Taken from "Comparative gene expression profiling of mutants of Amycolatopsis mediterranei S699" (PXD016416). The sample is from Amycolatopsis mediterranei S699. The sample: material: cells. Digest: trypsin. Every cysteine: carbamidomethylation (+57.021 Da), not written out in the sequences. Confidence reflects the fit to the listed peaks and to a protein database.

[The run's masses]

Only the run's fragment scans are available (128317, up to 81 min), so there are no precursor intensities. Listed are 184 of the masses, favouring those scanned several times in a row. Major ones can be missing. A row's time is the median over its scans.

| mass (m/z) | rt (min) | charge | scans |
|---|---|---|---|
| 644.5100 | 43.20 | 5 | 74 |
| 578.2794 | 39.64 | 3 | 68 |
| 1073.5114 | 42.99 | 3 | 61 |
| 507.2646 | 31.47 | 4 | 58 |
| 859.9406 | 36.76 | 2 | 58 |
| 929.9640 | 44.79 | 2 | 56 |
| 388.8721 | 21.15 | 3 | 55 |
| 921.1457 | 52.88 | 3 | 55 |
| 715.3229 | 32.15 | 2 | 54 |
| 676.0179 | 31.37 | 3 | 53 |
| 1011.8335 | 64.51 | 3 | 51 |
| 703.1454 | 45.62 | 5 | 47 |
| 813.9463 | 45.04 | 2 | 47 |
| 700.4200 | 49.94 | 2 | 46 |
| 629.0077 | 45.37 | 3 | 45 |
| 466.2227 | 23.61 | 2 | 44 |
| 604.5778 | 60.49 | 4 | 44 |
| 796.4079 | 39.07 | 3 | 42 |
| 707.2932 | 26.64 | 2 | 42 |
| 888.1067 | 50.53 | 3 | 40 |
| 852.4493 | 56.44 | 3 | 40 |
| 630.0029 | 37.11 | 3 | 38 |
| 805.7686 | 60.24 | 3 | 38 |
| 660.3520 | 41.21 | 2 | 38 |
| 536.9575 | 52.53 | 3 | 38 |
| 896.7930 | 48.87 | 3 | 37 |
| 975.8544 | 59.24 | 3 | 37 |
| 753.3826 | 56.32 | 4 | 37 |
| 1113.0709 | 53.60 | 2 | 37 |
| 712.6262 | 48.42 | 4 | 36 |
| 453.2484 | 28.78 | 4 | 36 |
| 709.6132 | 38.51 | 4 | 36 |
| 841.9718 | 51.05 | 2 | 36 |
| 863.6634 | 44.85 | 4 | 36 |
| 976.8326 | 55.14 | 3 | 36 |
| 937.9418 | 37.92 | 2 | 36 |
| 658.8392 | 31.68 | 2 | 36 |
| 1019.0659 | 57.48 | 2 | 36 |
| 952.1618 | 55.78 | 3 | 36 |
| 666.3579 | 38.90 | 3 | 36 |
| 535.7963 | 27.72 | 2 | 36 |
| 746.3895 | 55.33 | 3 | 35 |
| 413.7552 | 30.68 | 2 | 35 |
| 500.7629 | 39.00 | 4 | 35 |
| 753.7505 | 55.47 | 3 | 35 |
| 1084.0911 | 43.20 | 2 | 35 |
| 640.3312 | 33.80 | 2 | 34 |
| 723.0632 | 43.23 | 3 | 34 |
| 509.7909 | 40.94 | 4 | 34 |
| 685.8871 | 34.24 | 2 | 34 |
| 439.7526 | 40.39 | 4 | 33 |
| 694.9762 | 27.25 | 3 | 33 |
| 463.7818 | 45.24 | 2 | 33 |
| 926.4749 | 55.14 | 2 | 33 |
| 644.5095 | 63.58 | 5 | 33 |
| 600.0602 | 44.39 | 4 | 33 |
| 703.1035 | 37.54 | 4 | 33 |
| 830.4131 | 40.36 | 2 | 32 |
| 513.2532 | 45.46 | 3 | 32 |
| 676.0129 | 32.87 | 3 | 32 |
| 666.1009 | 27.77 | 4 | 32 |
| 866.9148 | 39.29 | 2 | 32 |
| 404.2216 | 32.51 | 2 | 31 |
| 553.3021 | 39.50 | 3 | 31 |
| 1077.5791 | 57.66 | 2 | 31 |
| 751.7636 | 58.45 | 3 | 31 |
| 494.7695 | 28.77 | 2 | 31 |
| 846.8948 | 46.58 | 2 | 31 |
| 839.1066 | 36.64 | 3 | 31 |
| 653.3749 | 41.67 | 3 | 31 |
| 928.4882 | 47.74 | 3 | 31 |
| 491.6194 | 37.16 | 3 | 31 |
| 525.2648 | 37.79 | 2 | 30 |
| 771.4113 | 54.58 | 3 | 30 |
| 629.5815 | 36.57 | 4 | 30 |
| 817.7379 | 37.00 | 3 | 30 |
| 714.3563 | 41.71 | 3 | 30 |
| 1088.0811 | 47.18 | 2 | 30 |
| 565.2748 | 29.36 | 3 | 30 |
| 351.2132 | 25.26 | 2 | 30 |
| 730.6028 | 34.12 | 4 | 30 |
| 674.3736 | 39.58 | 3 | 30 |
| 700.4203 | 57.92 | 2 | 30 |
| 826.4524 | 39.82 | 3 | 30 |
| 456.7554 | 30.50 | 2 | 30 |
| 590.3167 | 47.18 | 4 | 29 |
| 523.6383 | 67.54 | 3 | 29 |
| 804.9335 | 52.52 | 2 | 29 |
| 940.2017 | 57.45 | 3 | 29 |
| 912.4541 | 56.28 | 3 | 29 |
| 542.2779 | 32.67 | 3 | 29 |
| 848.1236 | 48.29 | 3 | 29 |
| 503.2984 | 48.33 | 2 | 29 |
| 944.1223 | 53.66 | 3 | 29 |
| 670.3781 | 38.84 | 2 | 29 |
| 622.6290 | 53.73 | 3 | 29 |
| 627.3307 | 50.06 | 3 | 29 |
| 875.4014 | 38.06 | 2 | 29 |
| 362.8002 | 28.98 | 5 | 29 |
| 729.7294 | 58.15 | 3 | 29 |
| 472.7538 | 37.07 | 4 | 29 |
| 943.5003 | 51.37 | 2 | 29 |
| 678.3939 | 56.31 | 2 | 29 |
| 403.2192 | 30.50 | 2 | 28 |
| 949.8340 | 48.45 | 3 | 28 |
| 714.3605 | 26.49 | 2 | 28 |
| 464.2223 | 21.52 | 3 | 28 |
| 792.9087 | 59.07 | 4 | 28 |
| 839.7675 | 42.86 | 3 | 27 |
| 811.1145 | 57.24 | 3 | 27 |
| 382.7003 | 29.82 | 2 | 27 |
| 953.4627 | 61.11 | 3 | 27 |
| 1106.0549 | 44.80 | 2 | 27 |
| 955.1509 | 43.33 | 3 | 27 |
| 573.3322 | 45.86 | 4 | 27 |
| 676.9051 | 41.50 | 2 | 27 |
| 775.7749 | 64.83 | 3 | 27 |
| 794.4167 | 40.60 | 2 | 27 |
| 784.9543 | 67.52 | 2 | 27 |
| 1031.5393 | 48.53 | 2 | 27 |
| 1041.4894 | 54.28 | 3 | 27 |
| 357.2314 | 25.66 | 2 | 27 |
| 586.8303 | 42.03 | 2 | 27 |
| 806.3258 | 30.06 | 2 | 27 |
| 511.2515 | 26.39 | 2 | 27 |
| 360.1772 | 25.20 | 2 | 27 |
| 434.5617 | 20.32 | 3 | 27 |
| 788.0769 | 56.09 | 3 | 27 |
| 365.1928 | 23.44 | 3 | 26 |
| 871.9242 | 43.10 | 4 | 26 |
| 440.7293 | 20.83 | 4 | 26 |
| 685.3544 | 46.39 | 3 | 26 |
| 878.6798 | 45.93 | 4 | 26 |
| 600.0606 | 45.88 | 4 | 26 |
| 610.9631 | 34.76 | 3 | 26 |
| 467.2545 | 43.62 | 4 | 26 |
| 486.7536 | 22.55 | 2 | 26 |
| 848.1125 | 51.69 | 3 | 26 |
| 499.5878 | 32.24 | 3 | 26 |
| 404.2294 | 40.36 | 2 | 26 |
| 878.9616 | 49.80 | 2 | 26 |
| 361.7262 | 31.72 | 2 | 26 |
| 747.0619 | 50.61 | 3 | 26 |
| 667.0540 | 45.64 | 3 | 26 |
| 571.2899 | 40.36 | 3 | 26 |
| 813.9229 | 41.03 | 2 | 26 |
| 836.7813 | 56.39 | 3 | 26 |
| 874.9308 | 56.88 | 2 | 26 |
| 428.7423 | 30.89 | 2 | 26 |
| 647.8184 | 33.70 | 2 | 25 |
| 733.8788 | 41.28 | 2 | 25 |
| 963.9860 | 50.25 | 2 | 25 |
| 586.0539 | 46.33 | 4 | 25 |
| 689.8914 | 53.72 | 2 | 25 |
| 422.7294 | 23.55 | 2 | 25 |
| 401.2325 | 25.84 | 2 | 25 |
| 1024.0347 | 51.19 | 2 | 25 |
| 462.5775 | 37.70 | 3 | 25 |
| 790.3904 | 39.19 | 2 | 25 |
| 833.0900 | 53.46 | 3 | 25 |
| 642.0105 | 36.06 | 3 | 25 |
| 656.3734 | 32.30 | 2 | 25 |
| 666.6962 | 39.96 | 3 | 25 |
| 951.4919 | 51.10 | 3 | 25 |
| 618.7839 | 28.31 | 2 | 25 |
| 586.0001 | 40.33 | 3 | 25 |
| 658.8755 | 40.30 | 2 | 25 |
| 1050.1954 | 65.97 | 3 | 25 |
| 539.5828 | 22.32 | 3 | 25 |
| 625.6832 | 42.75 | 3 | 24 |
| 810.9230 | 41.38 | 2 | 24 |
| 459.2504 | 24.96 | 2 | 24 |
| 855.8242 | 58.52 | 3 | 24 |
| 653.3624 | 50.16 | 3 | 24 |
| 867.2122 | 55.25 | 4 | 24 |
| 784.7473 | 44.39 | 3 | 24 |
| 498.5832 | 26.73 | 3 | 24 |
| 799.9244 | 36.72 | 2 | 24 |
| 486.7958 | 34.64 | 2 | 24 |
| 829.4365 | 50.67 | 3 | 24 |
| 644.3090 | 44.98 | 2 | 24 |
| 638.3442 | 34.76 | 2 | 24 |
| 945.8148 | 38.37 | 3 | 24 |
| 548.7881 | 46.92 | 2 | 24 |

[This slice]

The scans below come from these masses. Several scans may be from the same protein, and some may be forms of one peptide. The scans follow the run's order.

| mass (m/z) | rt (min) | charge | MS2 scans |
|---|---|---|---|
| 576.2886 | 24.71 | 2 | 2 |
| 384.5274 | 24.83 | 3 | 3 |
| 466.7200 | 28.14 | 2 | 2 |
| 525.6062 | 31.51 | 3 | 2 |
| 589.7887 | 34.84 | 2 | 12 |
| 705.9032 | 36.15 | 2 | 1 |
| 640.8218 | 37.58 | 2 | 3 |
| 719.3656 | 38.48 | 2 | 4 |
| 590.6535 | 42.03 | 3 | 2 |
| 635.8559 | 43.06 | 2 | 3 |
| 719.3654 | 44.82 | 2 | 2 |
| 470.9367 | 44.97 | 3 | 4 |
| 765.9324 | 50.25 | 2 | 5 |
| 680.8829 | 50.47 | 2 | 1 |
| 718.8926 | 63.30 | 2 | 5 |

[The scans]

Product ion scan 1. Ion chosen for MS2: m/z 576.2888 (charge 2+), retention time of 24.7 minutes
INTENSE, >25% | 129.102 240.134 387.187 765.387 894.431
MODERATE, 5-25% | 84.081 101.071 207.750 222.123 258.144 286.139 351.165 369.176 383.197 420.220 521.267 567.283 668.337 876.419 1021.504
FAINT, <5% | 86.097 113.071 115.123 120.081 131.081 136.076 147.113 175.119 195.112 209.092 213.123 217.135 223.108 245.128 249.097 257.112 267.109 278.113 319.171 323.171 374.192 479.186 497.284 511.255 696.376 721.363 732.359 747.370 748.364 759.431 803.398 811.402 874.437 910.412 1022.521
Peptide call: EKEPFTTSGR
Assignment confidence: firm, 99%
Annotated peaks: [(175.119, "y1"), (319.171, "y3"), (420.220, "y4"), (521.267, "y5"), (668.337, "y6"), (765.387, "y7"), (383.197, "y7 2+"), (894.431, "y8"), (1022.521, "y9"), (258.144, "b2"), (387.187, "b3"), (732.359, "b6"), (747.370, "y7-H2O"), (748.364, "y7-NH3"), (374.192, "y7-H2O 2+"), (876.419, "y8-H2O"), (240.134, "b2-H2O"), (369.176, "b3-H2O"), (567.283, "p-H2O 2+"), (217.135, "internal PF-CO"), (245.128, "internal PF"), (84.081, "imm. K-NH3"), (120.081, "imm. F")]

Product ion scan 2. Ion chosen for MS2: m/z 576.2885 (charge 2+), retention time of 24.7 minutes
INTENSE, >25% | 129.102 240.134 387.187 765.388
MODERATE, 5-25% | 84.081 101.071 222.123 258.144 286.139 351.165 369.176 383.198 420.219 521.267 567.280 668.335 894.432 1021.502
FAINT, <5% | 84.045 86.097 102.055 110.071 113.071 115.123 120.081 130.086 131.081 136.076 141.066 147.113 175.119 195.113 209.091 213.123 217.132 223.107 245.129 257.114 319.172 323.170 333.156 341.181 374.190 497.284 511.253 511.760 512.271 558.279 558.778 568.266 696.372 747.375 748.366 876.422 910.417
The same precursor as scan 1 and at about the same time. The peaks in common include scan 1's y1, y3, y4, y5, y6, y7, y7 2+ and y8.
Peptide call: EKEPFTTSGR
Assignment confidence: firm, 99%
Annotated peaks: [(175.119, "y1"), (319.172, "y3"), (420.219, "y4"), (521.267, "y5"), (668.335, "y6"), (765.388, "y7"), (383.198, "y7 2+"), (894.432, "y8"), (511.760, "y9 2+"), (258.144, "b2"), (387.187, "b3"), (747.375, "y7-H2O"), (748.366, "y7-NH3"), (374.190, "y7-H2O 2+"), (876.422, "y8-H2O"), (240.134, "b2-H2O"), (369.176, "b3-H2O"), (102.055, "a1"), (567.280, "p-H2O 2+"), (217.132, "internal PF-CO"), (245.129, "internal PF"), (84.045, "imm. E-H2O"), (84.081, "imm. K-NH3"), (120.081, "imm. F")]

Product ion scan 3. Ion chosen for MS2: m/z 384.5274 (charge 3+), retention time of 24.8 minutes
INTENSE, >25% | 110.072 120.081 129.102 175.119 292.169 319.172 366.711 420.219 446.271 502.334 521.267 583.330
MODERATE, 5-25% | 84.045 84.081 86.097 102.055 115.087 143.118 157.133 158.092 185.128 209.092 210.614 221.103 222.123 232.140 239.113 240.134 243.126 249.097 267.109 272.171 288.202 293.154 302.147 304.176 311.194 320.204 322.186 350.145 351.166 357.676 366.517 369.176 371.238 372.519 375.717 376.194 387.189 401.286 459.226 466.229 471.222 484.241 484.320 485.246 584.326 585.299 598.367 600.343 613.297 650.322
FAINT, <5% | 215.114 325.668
The same neutral mass as scan 2, in a different charge state and at about the same time. The peaks in common include that scan's b3, y1, y3, y4 and y5.
Peptide call: EKEPFTTSGR
Assignment confidence: firm, 99%
Annotated peaks: [(175.119, "y1"), (232.140, "y2"), (319.172, "y3"), (420.219, "y4"), (210.614, "y4 2+"), (521.267, "y5"), (387.189, "b3"), (484.241, "b4"), (158.092, "y1-NH3"), (215.114, "y2-NH3"), (302.147, "y3-NH3"), (650.322, "y6-H2O"), (325.668, "y6-H2O 2+"), (240.134, "b2-H2O"), (369.176, "b3-H2O"), (466.229, "b4-H2O"), (613.297, "b5-H2O"), (357.676, "b6-H2O 2+"), (102.055, "a1"), (84.045, "imm. E-H2O"), (84.081, "imm. K-NH3"), (120.081, "imm. F")]

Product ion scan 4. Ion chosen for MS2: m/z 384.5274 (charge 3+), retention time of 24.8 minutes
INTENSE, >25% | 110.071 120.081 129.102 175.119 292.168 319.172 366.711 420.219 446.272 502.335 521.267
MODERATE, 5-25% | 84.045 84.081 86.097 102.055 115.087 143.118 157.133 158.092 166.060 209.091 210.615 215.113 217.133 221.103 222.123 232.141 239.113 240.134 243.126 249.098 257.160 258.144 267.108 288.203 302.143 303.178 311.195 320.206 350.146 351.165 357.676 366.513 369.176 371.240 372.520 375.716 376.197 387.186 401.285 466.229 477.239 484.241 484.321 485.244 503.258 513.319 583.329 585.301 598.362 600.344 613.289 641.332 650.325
The same precursor as scan 3 and at about the same time. The peaks in common include that scan's b3, b4, y1, y2, y3, y4, y4 2+ and y5.
Peptide call: EKEPFTTSGR
Assignment confidence: firm, 99%
Annotated peaks: [(175.119, "y1"), (232.141, "y2"), (319.172, "y3"), (420.219, "y4"), (210.615, "y4 2+"), (521.267, "y5"), (258.144, "b2"), (387.186, "b3"), (484.241, "b4"), (158.092, "y1-NH3"), (215.113, "y2-NH3"), (302.143, "y3-NH3"), (503.258, "y5-H2O"), (650.325, "y6-H2O"), (240.134, "b2-H2O"), (369.176, "b3-H2O"), (466.229, "b4-H2O"), (357.676, "b6-H2O 2+"), (102.055, "a1"), (84.045, "imm. E-H2O"), (84.081, "imm. K-NH3"), (120.081, "imm. F")]

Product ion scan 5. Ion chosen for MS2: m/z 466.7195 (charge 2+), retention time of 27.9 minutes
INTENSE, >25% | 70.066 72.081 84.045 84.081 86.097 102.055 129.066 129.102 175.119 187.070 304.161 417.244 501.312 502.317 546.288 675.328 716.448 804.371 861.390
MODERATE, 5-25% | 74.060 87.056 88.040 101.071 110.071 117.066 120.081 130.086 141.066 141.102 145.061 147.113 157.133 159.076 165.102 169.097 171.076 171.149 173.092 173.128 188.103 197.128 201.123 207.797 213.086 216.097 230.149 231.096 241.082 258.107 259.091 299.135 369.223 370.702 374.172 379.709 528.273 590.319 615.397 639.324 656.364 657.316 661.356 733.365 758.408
Peptide call: AGEEEIER
Assignment confidence: firm, 99%
Annotated peaks: [(175.119, "y1"), (304.161, "y2"), (417.244, "y3"), (546.288, "y4"), (675.328, "y5"), (804.371, "y6"), (861.390, "y7"), (129.066, "b2"), (258.107, "b3"), (528.273, "y4-H2O"), (657.316, "y5-H2O"), (101.071, "a2"), (84.045, "imm. E-H2O"), (86.097, "imm. L/I"), (102.055, "imm. E")]

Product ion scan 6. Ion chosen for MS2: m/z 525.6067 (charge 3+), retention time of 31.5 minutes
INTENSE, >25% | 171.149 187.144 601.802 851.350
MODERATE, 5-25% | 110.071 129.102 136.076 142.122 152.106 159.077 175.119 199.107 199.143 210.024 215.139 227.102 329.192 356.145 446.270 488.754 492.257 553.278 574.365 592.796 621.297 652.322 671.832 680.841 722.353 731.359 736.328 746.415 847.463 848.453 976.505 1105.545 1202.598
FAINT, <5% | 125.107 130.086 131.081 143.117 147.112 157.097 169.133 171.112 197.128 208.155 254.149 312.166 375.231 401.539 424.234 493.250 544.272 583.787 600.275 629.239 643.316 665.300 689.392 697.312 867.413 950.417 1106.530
Peptide call: LTGTPEETGDKATVR
Assignment confidence: firm, 99%
Annotated peaks: [(175.119, "y1"), (375.231, "y3"), (446.270, "y4"), (574.365, "y5"), (689.392, "y6"), (746.415, "y7"), (847.463, "y8"), (424.234, "y8 2+"), (976.505, "y9"), (488.754, "y9 2+"), (1105.545, "y10"), (553.278, "y10 2+"), (1202.598, "y11"), (601.802, "y11 2+"), (652.322, "y12 2+"), (680.841, "y13 2+"), (731.359, "y14 2+"), (215.139, "b2"), (544.272, "y10-H2O 2+"), (592.796, "y11-H2O 2+"), (643.316, "y12-H2O 2+"), (671.832, "y13-H2O 2+"), (722.353, "y14-H2O 2+"), (197.128, "b2-H2O"), (254.149, "b3-H2O"), (187.144, "a2"), (131.081, "internal TG-CO"), (159.077, "internal TG"), (171.112, "internal TP-CO"), (199.107, "internal TP"), (227.102, "internal PE"), (356.145, "internal PEE"), (629.239, "internal PEETGD")]

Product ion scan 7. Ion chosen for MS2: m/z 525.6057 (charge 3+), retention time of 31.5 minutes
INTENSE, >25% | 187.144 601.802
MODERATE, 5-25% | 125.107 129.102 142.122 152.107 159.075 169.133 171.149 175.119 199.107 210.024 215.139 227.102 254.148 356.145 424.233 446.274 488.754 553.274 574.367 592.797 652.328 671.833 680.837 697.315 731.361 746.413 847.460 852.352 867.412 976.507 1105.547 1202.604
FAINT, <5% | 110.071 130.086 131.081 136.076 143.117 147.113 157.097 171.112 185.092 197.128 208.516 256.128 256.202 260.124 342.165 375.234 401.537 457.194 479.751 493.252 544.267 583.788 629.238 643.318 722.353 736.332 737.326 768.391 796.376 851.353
Same precursor as scan 6 and at about the same time. The peaks in common include scan 6's y9 2+, y10, y10 2+, y11, y11 2+, y12 2+, y13 2+ and y14 2+.
Peptide call: LTGTPEETGDKATVR
Assignment confidence: firm, 99%
Annotated peaks: [(175.119, "y1"), (375.234, "y3"), (446.274, "y4"), (574.367, "y5"), (746.413, "y7"), (847.460, "y8"), (424.233, "y8 2+"), (976.507, "y9"), (488.754, "y9 2+"), (1105.547, "y10"), (553.274, "y10 2+"), (1202.604, "y11"), (601.802, "y11 2+"), (652.328, "y12 2+"), (680.837, "y13 2+"), (731.361, "y14 2+"), (215.139, "b2"), (479.751, "y9-H2O 2+"), (544.267, "y10-H2O 2+"), (592.797, "y11-H2O 2+"), (643.318, "y12-H2O 2+"), (671.833, "y13-H2O 2+"), (722.353, "y14-H2O 2+"), (197.128, "b2-H2O"), (254.148, "b3-H2O"), (187.144, "a2"), (131.081, "internal TG-CO"), (159.075, "internal TG"), (171.112, "internal TP-CO"), (199.107, "internal TP"), (227.102, "internal PE"), (256.128, "internal GTP"), (260.124, "internal TGT"), (356.145, "internal PEE"), (457.194, "internal TPEE"), (629.238, "internal PEETGD")]

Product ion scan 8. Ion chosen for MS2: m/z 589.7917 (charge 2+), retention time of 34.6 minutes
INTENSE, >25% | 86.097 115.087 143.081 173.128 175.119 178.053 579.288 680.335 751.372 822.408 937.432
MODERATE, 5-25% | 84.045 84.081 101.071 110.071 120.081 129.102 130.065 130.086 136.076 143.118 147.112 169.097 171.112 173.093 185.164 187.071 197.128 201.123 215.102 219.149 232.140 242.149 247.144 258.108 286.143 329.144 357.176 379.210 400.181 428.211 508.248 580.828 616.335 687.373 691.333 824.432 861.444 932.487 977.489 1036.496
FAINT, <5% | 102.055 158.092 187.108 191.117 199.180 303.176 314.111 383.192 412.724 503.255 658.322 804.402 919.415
Peptide call: AAVDAATAEFGR
Assignment confidence: firm, 99%
Annotated peaks: [(175.119, "y1"), (232.140, "y2"), (379.210, "y3"), (508.248, "y4"), (579.288, "y5"), (680.335, "y6"), (751.372, "y7"), (822.408, "y8"), (937.432, "y9"), (1036.496, "y10"), (143.081, "b2"), (242.149, "b3"), (357.176, "b4"), (428.211, "b5"), (158.092, "y1-NH3"), (804.402, "y8-H2O"), (115.087, "a2"), (143.118, "internal AV-CO"), (171.112, "internal AV"), (173.093, "internal AT"), (187.071, "internal DA"), (187.108, "internal VD-CO"), (215.102, "internal VD"), (258.108, "internal DAA"), (84.045, "imm. E-H2O"), (102.055, "imm. E"), (120.081, "imm. F")]

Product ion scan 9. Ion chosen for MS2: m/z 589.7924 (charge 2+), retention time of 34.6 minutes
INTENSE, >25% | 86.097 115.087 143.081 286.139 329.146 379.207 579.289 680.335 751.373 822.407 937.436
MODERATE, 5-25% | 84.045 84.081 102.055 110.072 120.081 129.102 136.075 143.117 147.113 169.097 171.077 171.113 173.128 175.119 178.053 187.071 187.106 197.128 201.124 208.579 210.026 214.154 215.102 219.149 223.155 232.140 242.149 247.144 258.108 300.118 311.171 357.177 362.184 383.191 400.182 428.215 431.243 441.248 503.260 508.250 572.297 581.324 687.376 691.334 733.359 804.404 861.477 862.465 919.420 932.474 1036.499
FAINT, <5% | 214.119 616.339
The same precursor as scan 8 and at about the same time. Recurring here: scan 8's y3, y4, y5, y6, y7, y8, y9 and y10.
Peptide call: AAVDAATAEFGR
Assignment confidence: firm, 99%
Annotated peaks: [(175.119, "y1"), (232.140, "y2"), (379.207, "y3"), (508.250, "y4"), (579.289, "y5"), (680.335, "y6"), (751.373, "y7"), (822.407, "y8"), (937.436, "y9"), (1036.499, "y10"), (143.081, "b2"), (242.149, "b3"), (357.177, "b4"), (428.215, "b5"), (362.184, "y3-NH3"), (733.359, "y7-H2O"), (804.404, "y8-H2O"), (919.420, "y9-H2O"), (115.087, "a2"), (214.154, "a3"), (143.117, "internal AV-CO"), (171.113, "internal AV"), (187.071, "internal DA"), (187.106, "internal VD-CO"), (215.102, "internal VD"), (258.108, "internal DAA"), (286.139, "internal AVD"), (84.045, "imm. E-H2O"), (102.055, "imm. E"), (120.081, "imm. F")]

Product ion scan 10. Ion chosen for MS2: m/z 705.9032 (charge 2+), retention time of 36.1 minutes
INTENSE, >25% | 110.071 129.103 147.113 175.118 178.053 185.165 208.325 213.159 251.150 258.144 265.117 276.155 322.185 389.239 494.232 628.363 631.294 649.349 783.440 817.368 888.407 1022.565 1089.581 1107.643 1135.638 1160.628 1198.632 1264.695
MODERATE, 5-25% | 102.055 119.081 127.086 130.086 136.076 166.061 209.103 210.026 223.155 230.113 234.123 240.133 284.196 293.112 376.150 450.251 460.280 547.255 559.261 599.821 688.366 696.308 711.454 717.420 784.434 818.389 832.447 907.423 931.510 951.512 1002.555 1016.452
Peptide call: LVALDRDPAALEK
Assignment confidence: firm, 99%
Annotated peaks: [(147.113, "y1"), (276.155, "y2"), (389.239, "y3"), (460.280, "y4"), (628.363, "y6"), (450.251, "y8 2+"), (1198.632, "y11"), (599.821, "y11 2+"), (649.349, "y12 2+"), (213.159, "b2"), (284.196, "b3"), (783.440, "b7"), (951.512, "b9"), (1022.565, "b10"), (1135.638, "b11"), (1264.695, "b12"), (129.103, "y1-H2O"), (130.086, "y1-NH3"), (258.144, "y2-H2O"), (185.165, "a2"), (1107.643, "a11"), (240.133, "internal PAA"), (102.055, "imm. E")]

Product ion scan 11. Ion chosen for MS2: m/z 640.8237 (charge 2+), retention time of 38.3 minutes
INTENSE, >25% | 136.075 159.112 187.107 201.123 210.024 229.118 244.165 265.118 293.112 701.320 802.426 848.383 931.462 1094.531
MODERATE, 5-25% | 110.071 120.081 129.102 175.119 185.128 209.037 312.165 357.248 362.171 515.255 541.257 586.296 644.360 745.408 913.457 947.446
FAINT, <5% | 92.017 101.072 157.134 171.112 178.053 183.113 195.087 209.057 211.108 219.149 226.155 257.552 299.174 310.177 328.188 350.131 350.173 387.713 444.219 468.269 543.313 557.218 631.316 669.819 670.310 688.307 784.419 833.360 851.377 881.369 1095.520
Peptide call: SVYEGTTGEIPK
Assignment confidence: firm, 99%
Annotated peaks: [(244.165, "y2"), (357.248, "y3"), (543.313, "y5"), (644.360, "y6"), (745.408, "y7"), (802.426, "y8"), (931.462, "y9"), (1094.531, "y10"), (187.107, "b2"), (350.173, "b3"), (129.102, "y1-H2O"), (226.155, "y2-H2O"), (784.419, "y8-H2O"), (913.457, "y9-H2O"), (159.112, "a2"), (265.118, "internal YE-CO"), (293.112, "internal YE"), (350.131, "internal YEG"), (136.075, "imm. Y")]

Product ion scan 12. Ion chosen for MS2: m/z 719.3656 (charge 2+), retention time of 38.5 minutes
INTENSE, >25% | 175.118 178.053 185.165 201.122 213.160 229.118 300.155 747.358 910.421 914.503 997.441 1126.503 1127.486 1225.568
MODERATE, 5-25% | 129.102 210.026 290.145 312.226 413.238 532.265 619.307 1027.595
Peptide call: IVVESYQSLEDR
Assignment confidence: firm, 99%
Annotated peaks: [(175.118, "y1"), (290.145, "y2"), (532.265, "y4"), (619.307, "y5"), (747.358, "y6"), (910.421, "y7"), (997.441, "y8"), (1126.503, "y9"), (1225.568, "y10"), (213.160, "b2"), (312.226, "b3"), (185.165, "a2"), (201.122, "internal SL"), (229.118, "internal VE")]

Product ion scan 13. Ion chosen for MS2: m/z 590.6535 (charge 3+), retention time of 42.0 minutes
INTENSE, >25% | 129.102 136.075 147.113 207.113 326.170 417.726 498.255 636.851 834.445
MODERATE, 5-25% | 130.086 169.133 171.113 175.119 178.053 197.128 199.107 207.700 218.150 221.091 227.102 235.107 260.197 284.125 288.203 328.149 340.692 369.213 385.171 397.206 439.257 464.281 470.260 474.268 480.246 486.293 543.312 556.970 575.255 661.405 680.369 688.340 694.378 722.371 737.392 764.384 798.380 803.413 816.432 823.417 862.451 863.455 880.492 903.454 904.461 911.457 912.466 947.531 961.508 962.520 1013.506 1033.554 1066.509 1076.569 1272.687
Peptide call: TPEGLPVELPGHGPELK
Assignment confidence: firm, 99%
Annotated peaks: [(147.113, "y1"), (260.197, "y2"), (486.293, "y4"), (543.312, "y5"), (680.369, "y6"), (340.692, "y6 2+"), (737.392, "y7"), (834.445, "y8"), (417.726, "y8 2+"), (947.531, "y9"), (474.268, "y9 2+"), (1076.569, "y10"), (1272.687, "y12"), (636.851, "y12 2+"), (556.970, "y16 3+"), (199.107, "b2"), (328.149, "b3"), (385.171, "b4"), (498.255, "b5"), (694.378, "b7"), (823.417, "b8"), (1033.554, "b10"), (129.102, "y1-H2O"), (130.086, "y1-NH3"), (816.432, "y8-H2O"), (480.246, "b5-H2O"), (803.413, "b16-H2O 2+"), (171.113, "a2"), (470.260, "a5"), (169.133, "internal PV-CO"), (197.128, "internal PV"), (227.102, "internal PE"), (284.125, "internal PEG"), (326.170, "internal PVE"), (397.206, "internal PEGL"), (439.257, "internal LPVE"), (575.255, "internal PGHGPE")]

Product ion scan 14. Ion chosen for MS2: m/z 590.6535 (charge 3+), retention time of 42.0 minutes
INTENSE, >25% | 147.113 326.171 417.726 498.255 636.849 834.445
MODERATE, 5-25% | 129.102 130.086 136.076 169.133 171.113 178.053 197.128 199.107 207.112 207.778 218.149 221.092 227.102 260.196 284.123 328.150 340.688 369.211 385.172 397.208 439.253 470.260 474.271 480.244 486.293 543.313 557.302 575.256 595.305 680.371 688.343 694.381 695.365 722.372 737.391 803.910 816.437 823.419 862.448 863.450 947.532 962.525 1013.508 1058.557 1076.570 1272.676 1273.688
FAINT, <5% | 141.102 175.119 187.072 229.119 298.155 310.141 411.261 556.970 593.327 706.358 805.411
Same precursor as scan 13 and at about the same time. Recurring here: scan 13's y7, y8, y8 2+, y9, y9 2+, y10, y12 2+ and y16 3+.
Peptide call: TPEGLPVELPGHGPELK
Assignment confidence: firm, 99%
Annotated peaks: [(147.113, "y1"), (260.196, "y2"), (486.293, "y4"), (543.313, "y5"), (680.371, "y6"), (340.688, "y6 2+"), (737.391, "y7"), (834.445, "y8"), (417.726, "y8 2+"), (947.532, "y9"), (474.271, "y9 2+"), (1076.570, "y10"), (636.849, "y12 2+"), (556.970, "y16 3+"), (199.107, "b2"), (328.150, "b3"), (385.172, "b4"), (498.255, "b5"), (595.305, "b6"), (694.381, "b7"), (823.419, "b8"), (129.102, "y1-H2O"), (130.086, "y1-NH3"), (816.437, "y8-H2O"), (1058.557, "y10-H2O"), (310.141, "b3-H2O"), (480.244, "b5-H2O"), (805.411, "b8-H2O"), (171.113, "a2"), (470.260, "a5"), (169.133, "internal PV-CO"), (187.072, "internal EG"), (197.128, "internal PV"), (227.102, "internal PE"), (229.119, "internal VE"), (284.123, "internal PEG"), (326.171, "internal PVE"), (397.208, "internal PEGL"), (439.253, "internal LPVE"), (575.256, "internal PGHGPE"), (593.327, "internal PEGLPV"), (557.302, "y16 3+ iso1")]

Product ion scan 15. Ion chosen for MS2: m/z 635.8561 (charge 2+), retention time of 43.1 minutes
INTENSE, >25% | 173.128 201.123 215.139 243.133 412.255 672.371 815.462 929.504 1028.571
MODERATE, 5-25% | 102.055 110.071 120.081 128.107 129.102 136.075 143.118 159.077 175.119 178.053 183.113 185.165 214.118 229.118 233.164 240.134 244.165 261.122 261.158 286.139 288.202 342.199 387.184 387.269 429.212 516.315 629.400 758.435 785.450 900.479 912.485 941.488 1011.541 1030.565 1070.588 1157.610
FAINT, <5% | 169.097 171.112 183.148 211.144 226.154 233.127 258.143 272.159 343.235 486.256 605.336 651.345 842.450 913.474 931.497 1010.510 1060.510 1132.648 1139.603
Peptide call: IEVNGELEVLR
Assignment confidence: firm, 99%
Annotated peaks: [(175.119, "y1"), (288.202, "y2"), (387.269, "y3"), (516.315, "y4"), (629.400, "y5"), (758.435, "y6"), (815.462, "y7"), (929.504, "y8"), (1028.571, "y9"), (1157.610, "y10"), (243.133, "b2"), (342.199, "b3"), (912.485, "y8-NH3"), (1011.541, "y9-NH3"), (1139.603, "y10-H2O"), (215.139, "a2"), (214.118, "internal VN"), (229.118, "internal EV"), (102.055, "imm. E")]
Likely co-fragmented peptide: VTGLDIPYPAPK (2+, m/z 635.86): b2 201.123, y2 244.165, b3 258.143, y4 412.255, b5 486.256, y6 672.371, y7 785.450, y8 900.479, y10 1070.588

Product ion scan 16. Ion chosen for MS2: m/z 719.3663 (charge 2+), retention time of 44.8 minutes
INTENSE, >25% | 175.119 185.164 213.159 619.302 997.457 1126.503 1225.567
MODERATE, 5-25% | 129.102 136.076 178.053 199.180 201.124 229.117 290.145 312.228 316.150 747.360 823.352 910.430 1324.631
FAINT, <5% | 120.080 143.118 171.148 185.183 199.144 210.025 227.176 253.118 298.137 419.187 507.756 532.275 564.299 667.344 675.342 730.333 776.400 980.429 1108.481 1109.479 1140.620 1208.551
The same precursor as scan 12, but 6 min later. Shared peaks include scan 12's y2, y4, y5, y6, y7, y8, y9 and y10.
Peptide call: IVVESYQSLEDR
Assignment confidence: firm, 99%
Annotated peaks: [(175.119, "y1"), (290.145, "y2"), (419.187, "y3"), (532.275, "y4"), (619.302, "y5"), (747.360, "y6"), (910.430, "y7"), (997.457, "y8"), (1126.503, "y9"), (1225.567, "y10"), (1324.631, "y11"), (213.159, "b2"), (312.228, "b3"), (730.333, "y6-NH3"), (980.429, "y8-NH3"), (1108.481, "y9-H2O"), (1109.479, "y9-NH3"), (1208.551, "y10-NH3"), (185.164, "a2"), (171.148, "internal VV-CO"), (199.144, "internal VV"), (201.124, "internal SL"), (229.117, "internal VE"), (298.137, "internal VES-H2O"), (316.150, "internal VES"), (136.076, "imm. Y")]

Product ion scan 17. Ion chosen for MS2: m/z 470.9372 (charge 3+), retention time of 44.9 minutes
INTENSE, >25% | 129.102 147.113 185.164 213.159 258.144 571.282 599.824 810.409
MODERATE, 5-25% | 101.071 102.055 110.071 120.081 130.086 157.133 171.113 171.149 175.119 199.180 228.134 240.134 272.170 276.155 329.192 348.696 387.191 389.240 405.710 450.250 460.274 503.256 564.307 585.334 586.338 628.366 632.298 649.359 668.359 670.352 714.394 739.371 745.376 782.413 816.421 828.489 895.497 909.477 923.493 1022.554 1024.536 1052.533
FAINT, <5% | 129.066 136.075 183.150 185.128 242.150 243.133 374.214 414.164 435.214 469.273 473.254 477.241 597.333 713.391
Same neutral mass as scan 10, at another charge, but 9 min later. The peaks in common include scan 10's y1, y2, y3, y4, y6, y8 2+, y11 2+ and y12 2+.
Peptide call: LVALDRDPAALEK
Assignment confidence: firm, 99%
Annotated peaks: [(147.113, "y1"), (276.155, "y2"), (389.240, "y3"), (460.274, "y4"), (628.366, "y6"), (450.250, "y8 2+"), (564.307, "y10 2+"), (599.824, "y11 2+"), (649.359, "y12 2+"), (213.159, "b2"), (1022.554, "b10"), (129.102, "y1-H2O"), (130.086, "y1-NH3"), (258.144, "y2-H2O"), (185.164, "a2"), (157.133, "internal AL-CO"), (171.113, "internal VA"), (185.128, "internal AL"), (240.134, "internal PAA"), (243.133, "internal LE"), (102.055, "imm. E")]

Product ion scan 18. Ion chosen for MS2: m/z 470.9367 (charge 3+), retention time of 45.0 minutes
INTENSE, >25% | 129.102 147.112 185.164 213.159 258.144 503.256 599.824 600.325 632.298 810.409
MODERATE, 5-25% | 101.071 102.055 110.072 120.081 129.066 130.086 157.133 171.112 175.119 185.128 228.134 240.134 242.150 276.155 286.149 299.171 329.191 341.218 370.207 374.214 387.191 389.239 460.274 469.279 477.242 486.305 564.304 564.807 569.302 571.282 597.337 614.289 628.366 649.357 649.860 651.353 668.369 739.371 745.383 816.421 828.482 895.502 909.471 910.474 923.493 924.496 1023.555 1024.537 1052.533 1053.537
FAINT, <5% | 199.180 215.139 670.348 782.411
Same precursor as scan 17 and at about the same time. The peaks in common include scan 17's y1, y2, y3, y4, y6, y10 2+, y11 2+ and y12 2+.
Peptide call: LVALDRDPAALEK
Assignment confidence: firm, 99%
Annotated peaks: [(147.112, "y1"), (276.155, "y2"), (389.239, "y3"), (460.274, "y4"), (628.366, "y6"), (564.304, "y10 2+"), (599.824, "y11 2+"), (649.357, "y12 2+"), (213.159, "b2"), (129.102, "y1-H2O"), (130.086, "y1-NH3"), (258.144, "y2-H2O"), (185.164, "a2"), (240.134, "internal PAA"), (102.055, "imm. E"), (564.807, "y10 2+ iso1")]

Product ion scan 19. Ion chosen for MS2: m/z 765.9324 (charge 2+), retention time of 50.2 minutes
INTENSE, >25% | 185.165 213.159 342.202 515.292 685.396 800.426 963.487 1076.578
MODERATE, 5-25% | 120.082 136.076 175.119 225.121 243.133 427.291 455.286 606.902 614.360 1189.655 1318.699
Peptide call: LVELLYDAVPAATR
Assignment confidence: firm, 99%
Annotated peaks: [(175.119, "y1"), (515.292, "y5"), (614.360, "y6"), (685.396, "y7"), (800.426, "y8"), (963.487, "y9"), (1076.578, "y10"), (1189.655, "y11"), (1318.699, "y12"), (213.159, "b2"), (342.202, "b3"), (455.286, "b4"), (185.165, "a2"), (427.291, "a4"), (225.121, "internal EL-H2O"), (243.133, "internal EL"), (136.076, "imm. Y")]

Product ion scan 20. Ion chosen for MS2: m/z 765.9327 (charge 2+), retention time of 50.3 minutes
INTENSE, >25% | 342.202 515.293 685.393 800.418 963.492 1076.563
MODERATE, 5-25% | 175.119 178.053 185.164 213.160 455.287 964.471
The same precursor as scan 19 and at about the same time. The peaks in common include that scan's b3, b4, y1, y5, y7, y8, y9 and y10.
Peptide call: LVELLYDAVPAATR
Assignment confidence: firm, 99%
Annotated peaks: [(175.119, "y1"), (515.293, "y5"), (685.393, "y7"), (800.418, "y8"), (963.492, "y9"), (1076.563, "y10"), (213.160, "b2"), (342.202, "b3"), (455.287, "b4"), (185.164, "a2")]

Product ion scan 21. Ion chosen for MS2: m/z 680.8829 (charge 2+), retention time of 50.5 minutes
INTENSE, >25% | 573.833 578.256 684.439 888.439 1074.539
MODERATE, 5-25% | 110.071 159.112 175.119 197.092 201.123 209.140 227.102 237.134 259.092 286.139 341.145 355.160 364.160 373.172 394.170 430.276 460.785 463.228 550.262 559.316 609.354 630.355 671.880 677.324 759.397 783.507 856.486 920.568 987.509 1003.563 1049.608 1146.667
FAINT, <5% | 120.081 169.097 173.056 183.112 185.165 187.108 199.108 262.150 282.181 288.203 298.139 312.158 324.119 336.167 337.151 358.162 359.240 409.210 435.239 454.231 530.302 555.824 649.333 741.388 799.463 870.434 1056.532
Peptide call: (ac)-TAPEHVPVLLSR
Assignment confidence: firm, 99%
Annotated peaks: [(175.119, "y1"), (262.150, "y2"), (684.439, "y6"), (783.507, "y7"), (920.568, "y8"), (460.785, "y8 2+"), (1049.608, "y9"), (1146.667, "y10"), (573.833, "y10 2+"), (609.354, "y11 2+"), (312.158, "b3"), (578.256, "b5"), (677.324, "b6"), (197.092, "b2-H2O"), (187.108, "a2"), (550.262, "a5"), (649.333, "a6"), (671.880, "p-H2O 2+"), (169.097, "internal AP"), (183.112, "internal LS-H2O"), (199.108, "internal PE-CO"), (201.123, "internal LS"), (209.140, "internal HV-CO"), (227.102, "internal PE"), (237.134, "internal HV"), (298.139, "internal APE"), (364.160, "internal PEH"), (463.228, "internal PEHV"), (110.071, "imm. H")]
Likely co-fragmented peptide: GDISVEEAEAALR (2+, m/z 680.34): b2 173.056, b3 286.139, y2 288.203, y3 359.240, b4 373.172, y4 430.276, y5 559.316, y6 630.355, y7 759.397, y8 888.439, y9 987.509, y10 1074.539

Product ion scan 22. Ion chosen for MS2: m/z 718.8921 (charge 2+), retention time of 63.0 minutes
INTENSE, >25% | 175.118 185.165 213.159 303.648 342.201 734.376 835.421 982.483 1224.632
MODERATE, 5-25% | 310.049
Peptide call: IVELFTPVFTDR
Assignment confidence: firm, 99%
Annotated peaks: [(175.118, "y1"), (734.376, "y6"), (835.421, "y7"), (982.483, "y8"), (1224.632, "y10"), (213.159, "b2"), (342.201, "b3"), (185.165, "a2")]

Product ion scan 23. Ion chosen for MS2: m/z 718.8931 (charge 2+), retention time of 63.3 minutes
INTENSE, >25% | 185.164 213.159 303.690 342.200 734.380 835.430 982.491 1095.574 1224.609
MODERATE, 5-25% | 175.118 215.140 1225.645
The same precursor as scan 22 and at about the same time. Shared peaks include scan 22's b2, b3, y1, y6, y7, y8 and y10.
Peptide call: IVELFTPVFTDR
Assignment confidence: firm, 99%
Annotated peaks: [(175.118, "y1"), (734.380, "y6"), (835.430, "y7"), (982.491, "y8"), (1095.574, "y9"), (1224.609, "y10"), (213.159, "b2"), (342.200, "b3"), (185.164, "a2")]

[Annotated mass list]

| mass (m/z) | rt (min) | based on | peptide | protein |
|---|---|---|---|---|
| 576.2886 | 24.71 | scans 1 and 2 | EKEPFTTSGR | rsmH |
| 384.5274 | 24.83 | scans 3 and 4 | EKEPFTTSGR | rsmH |
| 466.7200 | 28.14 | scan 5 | AGEEEIER | rsmH |
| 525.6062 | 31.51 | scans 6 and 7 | LTGTPEETGDKATVR | Uncharacterized protein (A0A9R0NZF6) |
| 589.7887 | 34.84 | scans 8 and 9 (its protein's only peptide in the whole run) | AAVDAATAEFGR | Short-chain dehydrogenase/reductase SDR (A0A9R0P404) (rests on one peptide) |
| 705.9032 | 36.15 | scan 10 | LVALDRDPAALEK | rsmH |
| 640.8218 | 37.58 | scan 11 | SVYEGTTGEIPK | Uncharacterized protein (A0A9R0NZF6) |
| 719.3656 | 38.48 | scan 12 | IVVESYQSLEDR | rsmH |
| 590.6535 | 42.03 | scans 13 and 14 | TPEGLPVELPGHGPELK | rsmH |
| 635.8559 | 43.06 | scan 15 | IEVNGELEVLR | rsmH |
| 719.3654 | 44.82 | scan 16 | IVVESYQSLEDR | rsmH |
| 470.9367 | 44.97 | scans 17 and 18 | LVALDRDPAALEK | rsmH |
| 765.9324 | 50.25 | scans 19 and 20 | LVELLYDAVPAATR | rsmH |
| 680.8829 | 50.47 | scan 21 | (ac)-TAPEHVPVLLSR | rsmH |
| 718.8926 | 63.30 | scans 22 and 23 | IVELFTPVFTDR | rsmH |

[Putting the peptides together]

- Scans 1, 2, 3, 4, 5, 10, 12, 13, 14, 15, 16, 17, 18, 19, 20, 21, 22 and 23: 9 peptides of Ribosomal RNA small subunit methyltransferase H (rsmH, A0A9R0UBN4). These scans cover residues 2-25, 52-64, 176-199, 215-225, 241-252, 266-282 and 291-298 of its 317 residues.
- Scans 6, 7 and 11: 2 peptides of Uncharacterized protein (RAM_24970, A0A9R0NZF6). These scans cover residues 258-269 and 274-288 of its 321 residues.